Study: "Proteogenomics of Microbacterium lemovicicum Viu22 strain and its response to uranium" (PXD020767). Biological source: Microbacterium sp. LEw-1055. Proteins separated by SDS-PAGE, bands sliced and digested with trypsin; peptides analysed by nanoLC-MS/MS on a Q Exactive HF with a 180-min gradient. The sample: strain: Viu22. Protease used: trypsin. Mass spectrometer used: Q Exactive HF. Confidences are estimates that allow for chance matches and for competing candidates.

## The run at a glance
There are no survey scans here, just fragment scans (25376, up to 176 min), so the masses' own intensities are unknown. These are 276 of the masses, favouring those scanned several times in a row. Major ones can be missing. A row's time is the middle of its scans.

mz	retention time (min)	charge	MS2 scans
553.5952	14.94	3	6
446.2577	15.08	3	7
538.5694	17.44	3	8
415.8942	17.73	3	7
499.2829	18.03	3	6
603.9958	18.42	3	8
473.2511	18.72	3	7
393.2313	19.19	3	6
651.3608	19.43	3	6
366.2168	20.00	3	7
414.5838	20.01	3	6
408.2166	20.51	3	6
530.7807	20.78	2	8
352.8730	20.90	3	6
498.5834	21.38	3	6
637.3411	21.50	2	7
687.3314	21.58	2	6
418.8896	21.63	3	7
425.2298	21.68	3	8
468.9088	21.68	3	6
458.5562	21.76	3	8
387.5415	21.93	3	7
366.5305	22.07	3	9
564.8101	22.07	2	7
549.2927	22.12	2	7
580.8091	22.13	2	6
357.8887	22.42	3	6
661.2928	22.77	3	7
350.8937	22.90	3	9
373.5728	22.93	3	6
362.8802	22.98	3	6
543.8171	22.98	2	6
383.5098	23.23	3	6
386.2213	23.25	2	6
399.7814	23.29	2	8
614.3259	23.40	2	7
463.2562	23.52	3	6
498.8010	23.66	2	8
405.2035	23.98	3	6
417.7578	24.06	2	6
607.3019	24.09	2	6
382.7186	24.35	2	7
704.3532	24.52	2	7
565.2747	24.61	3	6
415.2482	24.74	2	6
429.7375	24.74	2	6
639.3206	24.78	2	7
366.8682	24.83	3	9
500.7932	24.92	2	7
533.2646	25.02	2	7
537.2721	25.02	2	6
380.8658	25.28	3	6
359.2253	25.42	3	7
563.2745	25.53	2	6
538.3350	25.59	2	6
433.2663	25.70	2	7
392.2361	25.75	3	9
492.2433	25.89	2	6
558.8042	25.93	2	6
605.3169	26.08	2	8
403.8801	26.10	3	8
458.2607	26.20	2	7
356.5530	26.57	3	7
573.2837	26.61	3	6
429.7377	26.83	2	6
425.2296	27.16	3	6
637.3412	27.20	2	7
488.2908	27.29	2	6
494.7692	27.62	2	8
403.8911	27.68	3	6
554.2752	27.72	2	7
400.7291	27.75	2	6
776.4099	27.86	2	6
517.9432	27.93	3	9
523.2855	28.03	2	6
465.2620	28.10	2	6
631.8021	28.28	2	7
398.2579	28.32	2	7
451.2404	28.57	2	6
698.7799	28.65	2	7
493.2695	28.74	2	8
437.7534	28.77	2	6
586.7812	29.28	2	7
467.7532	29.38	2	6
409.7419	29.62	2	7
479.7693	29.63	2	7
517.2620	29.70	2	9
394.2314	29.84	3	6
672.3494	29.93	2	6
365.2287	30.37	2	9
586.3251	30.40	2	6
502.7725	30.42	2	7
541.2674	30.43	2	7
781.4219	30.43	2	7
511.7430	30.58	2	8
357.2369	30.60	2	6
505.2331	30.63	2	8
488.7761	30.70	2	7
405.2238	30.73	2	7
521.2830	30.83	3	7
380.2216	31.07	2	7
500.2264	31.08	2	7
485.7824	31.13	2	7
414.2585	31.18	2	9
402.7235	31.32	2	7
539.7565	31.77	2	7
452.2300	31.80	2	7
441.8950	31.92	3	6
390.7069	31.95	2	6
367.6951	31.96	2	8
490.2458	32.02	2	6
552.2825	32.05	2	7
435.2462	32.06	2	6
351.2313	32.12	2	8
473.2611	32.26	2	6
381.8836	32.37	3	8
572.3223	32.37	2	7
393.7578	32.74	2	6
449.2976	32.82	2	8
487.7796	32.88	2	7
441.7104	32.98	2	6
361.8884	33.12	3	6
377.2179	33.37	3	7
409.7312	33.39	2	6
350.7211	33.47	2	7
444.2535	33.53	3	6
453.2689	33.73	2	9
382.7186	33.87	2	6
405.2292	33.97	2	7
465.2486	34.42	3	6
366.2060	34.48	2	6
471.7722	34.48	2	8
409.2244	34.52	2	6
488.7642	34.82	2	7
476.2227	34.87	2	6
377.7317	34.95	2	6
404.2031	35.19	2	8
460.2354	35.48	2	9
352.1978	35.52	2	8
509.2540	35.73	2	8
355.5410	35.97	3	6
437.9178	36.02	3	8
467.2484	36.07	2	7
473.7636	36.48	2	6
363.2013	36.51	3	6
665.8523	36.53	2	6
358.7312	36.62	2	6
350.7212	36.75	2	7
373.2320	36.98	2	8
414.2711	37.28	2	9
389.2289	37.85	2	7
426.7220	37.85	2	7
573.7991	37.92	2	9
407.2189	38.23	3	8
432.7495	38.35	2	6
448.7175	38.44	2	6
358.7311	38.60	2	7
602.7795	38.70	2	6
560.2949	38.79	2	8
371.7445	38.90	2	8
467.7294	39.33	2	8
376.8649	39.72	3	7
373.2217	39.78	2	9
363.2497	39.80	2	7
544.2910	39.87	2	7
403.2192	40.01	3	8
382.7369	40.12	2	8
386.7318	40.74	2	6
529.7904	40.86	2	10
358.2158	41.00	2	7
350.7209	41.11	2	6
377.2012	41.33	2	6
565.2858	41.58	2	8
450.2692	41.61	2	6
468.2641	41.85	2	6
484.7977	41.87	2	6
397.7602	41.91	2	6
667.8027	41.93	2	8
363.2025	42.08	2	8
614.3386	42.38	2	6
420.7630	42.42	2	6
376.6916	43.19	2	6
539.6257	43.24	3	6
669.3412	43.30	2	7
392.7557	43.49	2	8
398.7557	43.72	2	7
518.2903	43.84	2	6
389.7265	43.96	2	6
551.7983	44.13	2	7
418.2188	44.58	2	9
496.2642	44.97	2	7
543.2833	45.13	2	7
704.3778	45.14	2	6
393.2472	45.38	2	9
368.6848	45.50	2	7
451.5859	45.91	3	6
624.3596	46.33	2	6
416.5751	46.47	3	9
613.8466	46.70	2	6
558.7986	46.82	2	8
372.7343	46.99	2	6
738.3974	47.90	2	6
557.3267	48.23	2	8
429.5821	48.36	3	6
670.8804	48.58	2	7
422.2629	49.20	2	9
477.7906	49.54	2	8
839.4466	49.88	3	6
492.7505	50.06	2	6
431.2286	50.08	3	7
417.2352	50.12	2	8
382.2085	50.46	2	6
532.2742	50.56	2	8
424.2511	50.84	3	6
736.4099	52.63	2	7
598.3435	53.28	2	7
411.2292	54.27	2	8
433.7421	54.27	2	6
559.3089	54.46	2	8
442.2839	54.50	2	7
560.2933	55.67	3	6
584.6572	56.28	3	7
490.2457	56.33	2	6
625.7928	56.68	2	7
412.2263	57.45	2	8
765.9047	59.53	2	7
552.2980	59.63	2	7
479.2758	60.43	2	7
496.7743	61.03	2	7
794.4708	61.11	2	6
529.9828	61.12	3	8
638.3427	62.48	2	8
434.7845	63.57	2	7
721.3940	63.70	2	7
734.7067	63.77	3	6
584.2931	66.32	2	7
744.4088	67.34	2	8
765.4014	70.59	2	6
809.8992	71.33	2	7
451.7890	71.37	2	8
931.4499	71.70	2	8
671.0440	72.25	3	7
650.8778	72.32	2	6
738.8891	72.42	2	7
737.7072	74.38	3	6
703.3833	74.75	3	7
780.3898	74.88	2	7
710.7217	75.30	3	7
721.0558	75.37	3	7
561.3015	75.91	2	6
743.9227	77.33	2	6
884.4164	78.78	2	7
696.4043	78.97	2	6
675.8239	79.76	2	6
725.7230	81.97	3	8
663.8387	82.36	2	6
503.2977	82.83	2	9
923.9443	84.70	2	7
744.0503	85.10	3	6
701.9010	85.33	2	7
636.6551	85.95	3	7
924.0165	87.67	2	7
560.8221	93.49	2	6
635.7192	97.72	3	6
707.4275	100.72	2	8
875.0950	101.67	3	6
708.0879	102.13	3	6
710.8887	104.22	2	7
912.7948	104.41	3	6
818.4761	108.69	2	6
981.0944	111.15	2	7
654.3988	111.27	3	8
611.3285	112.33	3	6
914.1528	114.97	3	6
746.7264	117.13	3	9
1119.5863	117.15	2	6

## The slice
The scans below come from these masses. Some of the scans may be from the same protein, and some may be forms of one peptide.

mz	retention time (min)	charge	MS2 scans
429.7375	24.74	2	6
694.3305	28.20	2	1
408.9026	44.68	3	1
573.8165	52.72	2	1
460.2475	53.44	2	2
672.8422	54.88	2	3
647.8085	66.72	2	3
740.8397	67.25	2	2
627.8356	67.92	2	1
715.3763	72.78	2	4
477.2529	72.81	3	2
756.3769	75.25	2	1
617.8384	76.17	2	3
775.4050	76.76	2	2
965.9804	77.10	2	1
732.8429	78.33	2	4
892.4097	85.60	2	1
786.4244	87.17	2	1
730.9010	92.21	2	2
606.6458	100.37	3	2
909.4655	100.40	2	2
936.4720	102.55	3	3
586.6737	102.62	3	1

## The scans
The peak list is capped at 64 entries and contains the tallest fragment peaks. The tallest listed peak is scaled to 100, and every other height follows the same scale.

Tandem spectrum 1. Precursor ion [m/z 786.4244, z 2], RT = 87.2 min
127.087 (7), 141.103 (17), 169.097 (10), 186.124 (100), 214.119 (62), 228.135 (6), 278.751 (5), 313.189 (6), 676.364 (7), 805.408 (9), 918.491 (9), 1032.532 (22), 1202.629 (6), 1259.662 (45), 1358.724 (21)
Annotation:
186.12  a2
214.12  b2
228.14  internal LN
313.19  b3
676.36  y6
805.41  y7
918.49  y8
1032.53  y9
1202.63  y11
1259.66  y12
1358.72  y13
What it could be:
1. NVVGGLNLEEALTSR | high, 99%

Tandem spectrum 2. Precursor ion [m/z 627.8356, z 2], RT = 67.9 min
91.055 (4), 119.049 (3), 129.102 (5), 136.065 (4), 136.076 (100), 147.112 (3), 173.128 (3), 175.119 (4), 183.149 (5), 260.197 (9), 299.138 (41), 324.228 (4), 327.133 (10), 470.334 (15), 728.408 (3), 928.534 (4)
Annotation:
129.10  y1-H2O
136.08  imm(Y)
147.11  y1
260.20  y2
299.14  a2
324.23  internal PIL
327.13  b2
470.33  y4
728.41  y6
928.53  y8
What it could be:
1. YYLSEEPILK | high, 99%

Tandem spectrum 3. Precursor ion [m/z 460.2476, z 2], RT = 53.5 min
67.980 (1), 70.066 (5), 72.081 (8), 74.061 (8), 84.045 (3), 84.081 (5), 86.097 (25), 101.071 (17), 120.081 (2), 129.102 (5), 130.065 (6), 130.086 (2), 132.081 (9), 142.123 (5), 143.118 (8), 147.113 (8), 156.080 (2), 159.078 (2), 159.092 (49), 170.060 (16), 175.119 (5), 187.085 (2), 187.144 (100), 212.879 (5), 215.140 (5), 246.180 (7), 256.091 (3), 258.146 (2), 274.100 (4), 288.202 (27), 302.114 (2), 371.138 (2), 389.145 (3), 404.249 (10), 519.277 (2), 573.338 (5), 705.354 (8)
Annotation:
72.08  imm(V)
74.06  a1
84.08  imm(K-NH3)
86.10  imm(L/I)
129.10  y1-H2O
130.09  y1-NH3
147.11  y1
159.08  internal SA
159.09  imm(W)
187.14  a2
215.14  b2
246.18  y2
258.15  internal SAV
302.11  internal WD
389.15  internal WDS
404.25  y4
519.28  y5
705.35  y6
What it could be:
1. TLWDSAVK | high, 99%

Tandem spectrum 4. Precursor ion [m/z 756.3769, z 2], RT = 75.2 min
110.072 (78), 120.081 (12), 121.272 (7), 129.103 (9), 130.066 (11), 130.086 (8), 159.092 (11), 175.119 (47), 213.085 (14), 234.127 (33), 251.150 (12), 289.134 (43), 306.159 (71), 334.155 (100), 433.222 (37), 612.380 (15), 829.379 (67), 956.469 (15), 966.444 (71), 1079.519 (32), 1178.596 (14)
Annotation:
110.07  imm(H)
120.08  imm(F)
159.09  imm(W)
175.12  y1
251.15  internal IH
306.16  a2
334.16  b2
433.22  b3
829.38  y7
966.44  y8
1079.52  y9
1178.60  y10
What it could be:
1. WFVIHSYAGFER | fairly high, 90%

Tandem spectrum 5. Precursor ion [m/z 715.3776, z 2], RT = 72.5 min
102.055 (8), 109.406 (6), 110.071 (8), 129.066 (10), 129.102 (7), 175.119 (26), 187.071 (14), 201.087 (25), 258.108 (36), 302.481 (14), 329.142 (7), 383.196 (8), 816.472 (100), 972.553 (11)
Annotation:
102.06  imm(E)
129.07  b2
175.12  y1
187.07  internal GE
201.09  internal EA
258.11  b3
329.14  b4
816.47  y7
972.55  y9
What it could be:
1. AGEAEGVPFVLNAR | fairly high, 90%

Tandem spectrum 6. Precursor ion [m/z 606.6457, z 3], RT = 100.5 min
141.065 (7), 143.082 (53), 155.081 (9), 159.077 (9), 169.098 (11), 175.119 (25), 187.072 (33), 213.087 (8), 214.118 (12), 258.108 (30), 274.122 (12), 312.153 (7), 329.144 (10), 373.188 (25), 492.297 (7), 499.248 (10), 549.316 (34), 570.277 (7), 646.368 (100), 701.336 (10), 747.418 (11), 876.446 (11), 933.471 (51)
Annotation:
143.08  b2
155.08  internal PG
159.08  internal AD-CO
175.12  y1
187.07  internal AD
214.12  b3
258.11  internal AAD
274.12  internal MAA
329.14  b4
373.19  internal AVMA
492.30  y4
499.25  b6
549.32  y5
646.37  y6
701.34  b8
747.42  y7
876.45  y8
933.47  y9
What it could be:
1. AAADAVMAAIGETPGAFVR | high, 99%

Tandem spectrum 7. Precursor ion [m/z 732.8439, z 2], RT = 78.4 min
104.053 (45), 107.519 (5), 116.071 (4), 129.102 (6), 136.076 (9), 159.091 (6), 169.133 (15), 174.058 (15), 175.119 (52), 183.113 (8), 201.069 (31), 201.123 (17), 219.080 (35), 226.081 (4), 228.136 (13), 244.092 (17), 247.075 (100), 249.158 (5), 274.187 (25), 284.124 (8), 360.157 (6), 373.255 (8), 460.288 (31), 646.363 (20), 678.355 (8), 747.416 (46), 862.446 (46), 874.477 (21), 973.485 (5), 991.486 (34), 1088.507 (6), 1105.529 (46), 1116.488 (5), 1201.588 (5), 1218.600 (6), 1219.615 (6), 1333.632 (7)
Annotation:
104.05  imm(M)
159.09  imm(W)
175.12  y1
219.08  a2
226.08  internal NE-H2O
228.14  internal LN
244.09  internal NE
247.08  b2
274.19  y2
360.16  b3
373.26  y3
460.29  y4
646.36  y5
747.42  y6
862.45  y7
973.49  y8-H2O
991.49  y8
1088.51  y9-NH3
1105.53  y9
1201.59  y10-NH3
1218.60  y10
1333.63  y11
What it could be:
1. MDLNEDTWSVVR | high, 99%

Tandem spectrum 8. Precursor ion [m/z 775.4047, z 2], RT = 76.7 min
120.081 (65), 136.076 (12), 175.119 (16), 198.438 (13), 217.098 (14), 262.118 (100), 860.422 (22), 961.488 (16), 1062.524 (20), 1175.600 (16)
Annotation:
120.08  imm(F)
136.08  imm(Y)
175.12  y1
262.12  b2
860.42  y8
961.49  y9
1062.52  y10
1175.60  y11
What it could be:
1. FNILTTPEYGPAAR | fairly high, 90%

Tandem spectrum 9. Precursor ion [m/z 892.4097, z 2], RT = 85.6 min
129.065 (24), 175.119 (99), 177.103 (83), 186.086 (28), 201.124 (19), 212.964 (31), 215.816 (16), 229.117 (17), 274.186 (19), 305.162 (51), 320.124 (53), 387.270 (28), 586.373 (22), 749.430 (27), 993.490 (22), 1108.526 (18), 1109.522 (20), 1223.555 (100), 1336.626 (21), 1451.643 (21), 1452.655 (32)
Annotation:
129.07  b2
175.12  y1
186.09  b3
201.12  internal DI-CO
229.12  internal DI
274.19  y2
320.12  internal GFD
387.27  y3
586.37  y5
749.43  y6
993.49  y8
1108.53  y9
1109.52  y9 13C
1223.56  y10
1336.63  y11
1451.64  y12
1452.66  y12 13C
What it could be:
1. GAGFDIDDEDYAQIVR | high, 99%

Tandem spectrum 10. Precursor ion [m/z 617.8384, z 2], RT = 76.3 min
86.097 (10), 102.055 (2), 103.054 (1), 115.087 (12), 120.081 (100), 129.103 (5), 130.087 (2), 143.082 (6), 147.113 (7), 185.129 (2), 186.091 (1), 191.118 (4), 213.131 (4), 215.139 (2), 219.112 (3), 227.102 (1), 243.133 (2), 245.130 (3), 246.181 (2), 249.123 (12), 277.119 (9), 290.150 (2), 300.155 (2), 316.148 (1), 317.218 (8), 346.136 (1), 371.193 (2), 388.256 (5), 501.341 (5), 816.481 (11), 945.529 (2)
Annotation:
86.10  imm(L/I)
102.06  imm(E)
115.09  a2
120.08  imm(F)
129.10  y1-H2O
130.09  y1-NH3
143.08  b2
147.11  y1
185.13  internal LA
191.12  internal AF-CO
219.11  internal AF
246.18  y2
249.12  internal FE-CO
277.12  internal FE
290.15  b3
300.16  internal DLA
317.22  y3
371.19  internal DLAA
388.26  y4
501.34  y5
816.48  y8
945.53  y9
What it could be:
1. AAFESLDLAAVK | high, 99%

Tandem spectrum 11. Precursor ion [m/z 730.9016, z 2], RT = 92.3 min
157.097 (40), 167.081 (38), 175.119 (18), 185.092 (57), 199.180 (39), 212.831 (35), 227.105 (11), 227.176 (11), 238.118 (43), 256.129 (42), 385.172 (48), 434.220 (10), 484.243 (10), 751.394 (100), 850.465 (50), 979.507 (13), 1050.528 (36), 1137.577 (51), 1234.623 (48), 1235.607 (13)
Annotation:
157.10  internal VG
167.08  internal PS-H2O
175.12  y1
185.09  internal PS
199.18  a2
227.18  b2
238.12  internal PSA-H2O
256.13  internal PSA
385.17  internal PSAE
434.22  y4
484.24  internal PSAEV
751.39  y7
850.47  y8
979.51  y9
1137.58  y11
1234.62  y12
What it could be:
1. LLPSAEVGFLGMAR | high, 99%

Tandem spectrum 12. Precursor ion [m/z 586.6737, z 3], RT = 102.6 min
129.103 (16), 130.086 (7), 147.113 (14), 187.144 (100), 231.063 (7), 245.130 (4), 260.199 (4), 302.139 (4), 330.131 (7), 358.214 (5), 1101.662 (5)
Annotation:
129.10  y1-H2O
130.09  y1-NH3
147.11  y1
187.14  y3^2+
231.06  internal DD
245.13  internal PF
260.20  y2
330.13  internal DDV
358.21  internal LPF
1101.66  y10
What it could be:
1. TLDDVLGGEKLPFLLK | fairly high, 90%

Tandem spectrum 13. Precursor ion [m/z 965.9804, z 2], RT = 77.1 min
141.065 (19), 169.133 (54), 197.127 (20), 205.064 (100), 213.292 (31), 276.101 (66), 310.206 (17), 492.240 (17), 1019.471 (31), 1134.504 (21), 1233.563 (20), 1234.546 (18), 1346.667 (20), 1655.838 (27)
Annotation:
141.07  b2-CH4SO
169.13  internal PV-CO
197.13  internal PV
205.06  b2
276.10  b3
492.24  y4
1019.47  y10
1134.50  y11
1233.56  y12
1346.67  y13
1655.84  y16
What it could be:
1. M[Oxidation]GAPVLLVDGAGNLDESTR | fairly high, 90%

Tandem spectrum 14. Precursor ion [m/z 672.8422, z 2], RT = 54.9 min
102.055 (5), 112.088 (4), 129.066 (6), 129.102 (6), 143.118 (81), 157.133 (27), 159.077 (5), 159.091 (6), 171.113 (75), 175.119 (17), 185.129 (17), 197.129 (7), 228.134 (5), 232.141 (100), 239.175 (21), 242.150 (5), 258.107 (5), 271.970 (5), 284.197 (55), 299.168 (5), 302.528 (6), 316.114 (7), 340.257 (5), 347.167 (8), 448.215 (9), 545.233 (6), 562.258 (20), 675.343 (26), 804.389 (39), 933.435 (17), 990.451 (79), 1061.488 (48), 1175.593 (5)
Annotation:
102.06  imm(E)
112.09  imm(R-NH3)
129.07  internal AG
143.12  a2
157.13  internal LA-CO
171.11  b2
175.12  y1
185.13  internal LA
228.13  internal LN
232.14  y2
242.15  internal LAG
258.11  internal AGE
284.20  b3
316.11  internal GEE
347.17  y3
448.22  y4
545.23  y5-NH3
562.26  y5
675.34  y6
804.39  y7
933.44  y8
990.45  y9
1061.49  y10
What it could be:
1. GLLAGEELNTDGR | high, 99%

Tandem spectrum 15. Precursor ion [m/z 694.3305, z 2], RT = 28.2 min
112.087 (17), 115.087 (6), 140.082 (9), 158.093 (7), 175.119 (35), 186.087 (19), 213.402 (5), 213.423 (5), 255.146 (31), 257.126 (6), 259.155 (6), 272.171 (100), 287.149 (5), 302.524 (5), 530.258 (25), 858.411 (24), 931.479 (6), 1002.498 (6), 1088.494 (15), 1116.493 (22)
Annotation:
112.09  imm(R-NH3)
158.09  y1-NH3
175.12  y1
255.15  y2-NH3
272.17  y2
287.15  b2-NH3
530.26  y4
858.41  b7
1088.49  a9
1116.49  b9
What it could be:
1. RFNPEVDEEPR | fairly high, 90%

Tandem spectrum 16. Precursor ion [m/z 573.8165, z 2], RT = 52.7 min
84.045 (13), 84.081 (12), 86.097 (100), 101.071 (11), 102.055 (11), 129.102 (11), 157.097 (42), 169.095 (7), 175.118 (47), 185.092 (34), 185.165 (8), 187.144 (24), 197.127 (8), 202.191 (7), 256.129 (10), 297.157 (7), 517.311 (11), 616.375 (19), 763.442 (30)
Annotation:
84.05  imm(Q-NH3)
86.10  imm(L/I)
101.07  imm(Q)
157.10  a2
169.10  internal PA
175.12  y1
185.09  b2
256.13  b3
297.16  internal PAQ
517.31  y4
616.38  y5
763.44  y6
What it could be:
1. SPAQFVTLQR | high, 99%

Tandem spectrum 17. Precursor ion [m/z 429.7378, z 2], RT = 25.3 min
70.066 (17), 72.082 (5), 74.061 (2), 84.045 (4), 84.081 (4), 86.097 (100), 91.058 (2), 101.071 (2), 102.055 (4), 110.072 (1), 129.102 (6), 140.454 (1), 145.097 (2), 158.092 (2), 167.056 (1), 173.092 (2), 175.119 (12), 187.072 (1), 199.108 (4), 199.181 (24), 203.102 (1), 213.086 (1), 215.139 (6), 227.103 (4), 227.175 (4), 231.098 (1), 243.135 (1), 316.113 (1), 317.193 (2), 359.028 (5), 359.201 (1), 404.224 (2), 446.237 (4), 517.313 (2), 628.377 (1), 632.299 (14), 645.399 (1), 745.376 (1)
Annotation:
84.05  imm(E-H2O)
86.10  imm(L/I)
102.06  imm(E)
158.09  y1-NH3
175.12  y1
187.07  internal GE
199.18  a2
227.18  b2
316.11  internal GEE
317.19  y3
446.24  y4
632.30  y6
745.38  y7
What it could be:
1. LLGEEAAR | high, 98%

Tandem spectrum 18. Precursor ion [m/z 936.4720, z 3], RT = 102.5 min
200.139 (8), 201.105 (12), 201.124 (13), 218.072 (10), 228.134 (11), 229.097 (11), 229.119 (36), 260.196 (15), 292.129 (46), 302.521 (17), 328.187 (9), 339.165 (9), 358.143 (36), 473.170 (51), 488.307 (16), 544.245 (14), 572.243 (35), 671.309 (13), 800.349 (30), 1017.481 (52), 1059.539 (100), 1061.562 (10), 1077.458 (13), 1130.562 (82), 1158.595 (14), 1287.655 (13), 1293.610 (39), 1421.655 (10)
Annotation:
200.14  internal QV-CO
201.12  internal EV-CO
228.13  internal QV
229.12  internal EV
260.20  y2
292.13  internal YQ
328.19  internal VEV
358.14  internal PME
473.17  internal PMED
488.31  y4
671.31  internal PMEDVV
1017.48  b9
1059.54  y9
1130.56  b10
1158.60  y10
1287.66  y11
1293.61  b11
1421.66  b12
What it could be:
1. KSTLEVEDDIYQVEVPMEDVVEIK | fairly high, 90%

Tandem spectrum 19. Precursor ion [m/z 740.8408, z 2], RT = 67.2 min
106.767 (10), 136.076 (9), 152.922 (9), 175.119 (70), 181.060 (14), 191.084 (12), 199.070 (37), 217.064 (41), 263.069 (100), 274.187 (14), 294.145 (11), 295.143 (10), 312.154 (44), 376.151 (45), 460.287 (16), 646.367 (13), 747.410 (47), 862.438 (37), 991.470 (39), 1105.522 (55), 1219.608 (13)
Relative to scan 7, this peptide measures about 15.99 Da heavier. Shared peaks include scan 7's y1, y2, y4, y5, y6, y7, y8 and y9. Moved by the same mass: scan 7's b2 to 263.07, b3 to 376.15.
Annotation:
175.12  y1
199.07  b2-CH4SO
263.07  b2
274.19  y2
312.15  b3-CH4SO
376.15  b3
460.29  y4
646.37  y5
747.41  y6
862.44  y7
991.47  y8
1105.52  y9
What it could be:
1. M[Oxidation]DLNEDTWSVVR | high, 99%

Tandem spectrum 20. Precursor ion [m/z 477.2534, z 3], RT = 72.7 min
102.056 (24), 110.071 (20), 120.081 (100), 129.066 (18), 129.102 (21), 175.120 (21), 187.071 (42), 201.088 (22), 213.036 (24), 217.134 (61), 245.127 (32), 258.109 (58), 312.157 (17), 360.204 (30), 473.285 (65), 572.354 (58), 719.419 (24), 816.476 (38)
Same neutral mass as scan 5, at another charge and at about the same time. Shared peaks include scan 5's b2, b3, y1 and y7.
Annotation:
102.06  imm(E)
120.08  imm(F)
129.07  b2
175.12  y1
187.07  internal GE
201.09  internal EA
258.11  b3
360.20  y3
473.29  y4
572.35  y5
719.42  y6
816.48  y7
What it could be:
1. AGEAEGVPFVLNAR | high, 99%

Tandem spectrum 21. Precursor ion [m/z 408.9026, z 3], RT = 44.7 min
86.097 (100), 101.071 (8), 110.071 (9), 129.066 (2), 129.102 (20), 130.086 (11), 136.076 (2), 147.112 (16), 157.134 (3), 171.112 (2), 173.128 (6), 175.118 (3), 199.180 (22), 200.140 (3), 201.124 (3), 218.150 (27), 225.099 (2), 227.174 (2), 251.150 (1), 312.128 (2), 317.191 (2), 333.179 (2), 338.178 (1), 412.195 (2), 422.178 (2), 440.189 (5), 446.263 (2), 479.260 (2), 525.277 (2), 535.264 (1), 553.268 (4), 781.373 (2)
Annotation:
86.10  imm(L/I)
101.07  internal GA-CO
110.07  imm(H)
129.07  internal GA
129.10  y1-H2O
130.09  y1-NH3
147.11  y1
171.11  internal LG
199.18  a2
200.14  y2-H2O
201.12  y2-NH3
218.15  y2
225.10  internal SH
227.17  b2
251.15  internal HI
312.13  internal SSH
333.18  y3
446.26  y4
479.26  internal HILD
What it could be:
1. LLGASSHILDAK | fairly high, 90%

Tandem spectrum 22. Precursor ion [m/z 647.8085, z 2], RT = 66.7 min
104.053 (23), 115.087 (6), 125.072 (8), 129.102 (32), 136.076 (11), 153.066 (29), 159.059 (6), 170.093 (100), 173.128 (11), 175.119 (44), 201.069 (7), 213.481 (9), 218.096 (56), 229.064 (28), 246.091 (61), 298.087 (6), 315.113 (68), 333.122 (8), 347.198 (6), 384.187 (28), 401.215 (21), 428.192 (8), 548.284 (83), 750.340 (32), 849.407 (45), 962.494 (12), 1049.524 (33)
Annotation:
104.05  imm(M)
175.12  y1
218.10  a2
229.06  b2-NH3
246.09  b2
315.11  b3-H2O
333.12  b3
384.19  y3-NH3
401.22  y3
428.19  b4-H2O
548.28  y4
750.34  y6
849.41  y7
962.49  y8
1049.52  y9
What it could be:
1. NMSIVSDFPER | high, 99%

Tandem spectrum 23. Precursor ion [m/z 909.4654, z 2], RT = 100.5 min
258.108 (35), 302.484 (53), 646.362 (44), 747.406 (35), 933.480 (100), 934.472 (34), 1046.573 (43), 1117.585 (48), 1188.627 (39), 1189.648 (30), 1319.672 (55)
The same neutral mass as scan 6, at another charge and at about the same time. Shared peaks include scan 6's y6, y7 and y9.
Annotation:
258.11  internal AAD
646.36  y6
747.41  y7
933.48  y9
1046.57  y10
1117.59  y11
1188.63  y12
1319.67  y13
What it could be:
1. AAADAVMAAIGETPGAFVR | fairly high, 90%

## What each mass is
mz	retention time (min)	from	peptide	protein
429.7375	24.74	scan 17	LLGEEAAR	-
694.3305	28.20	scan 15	RFNPEVDEEPR	-
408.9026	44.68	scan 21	LLGASSHILDAK	-
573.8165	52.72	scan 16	SPAQFVTLQR	-
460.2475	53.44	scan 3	TLWDSAVK	-
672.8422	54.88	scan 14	GLLAGEELNTDGR	-
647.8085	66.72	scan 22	NMSIVSDFPER	-
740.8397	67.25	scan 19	M[Oxidation]DLNEDTWSVVR	nusG
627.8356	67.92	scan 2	YYLSEEPILK	-
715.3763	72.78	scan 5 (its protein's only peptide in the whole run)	AGEAEGVPFVLNAR	Carboxyvinyl-carboxyphosphonate phosphorylmutase (A0A4Y3QL05) (rests on one peptide)
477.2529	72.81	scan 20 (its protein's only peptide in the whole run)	AGEAEGVPFVLNAR	Carboxyvinyl-carboxyphosphonate phosphorylmutase (A0A4Y3QL05) (rests on one peptide)
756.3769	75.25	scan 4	WFVIHSYAGFER	nusG
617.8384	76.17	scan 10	AAFESLDLAAVK	-
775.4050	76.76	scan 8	FNILTTPEYGPAAR	-
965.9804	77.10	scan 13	M[Oxidation]GAPVLLVDGAGNLDESTR	-
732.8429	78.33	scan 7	MDLNEDTWSVVR	nusG
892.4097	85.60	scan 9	GAGFDIDDEDYAQIVR	-
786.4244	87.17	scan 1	NVVGGLNLEEALTSR	SPFH/Band 7/PHB domain protein (A0ACD4BBE4)
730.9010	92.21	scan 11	LLPSAEVGFLGMAR	-
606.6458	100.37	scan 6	AAADAVMAAIGETPGAFVR	-
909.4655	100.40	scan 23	AAADAVMAAIGETPGAFVR	-
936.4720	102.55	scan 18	KSTLEVEDDIYQVEVPMEDVVEIK	nusG
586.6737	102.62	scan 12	TLDDVLGGEKLPFLLK	-

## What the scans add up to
- Scans 4, 7, 18 and 19: 3 peptides of Transcription termination/antitermination protein NusG (nusG, A0A4Y3QNS8, Microbacterium testaceum). These scans cover residues 181-192, 202-225 and 245-256 of its 370 residues.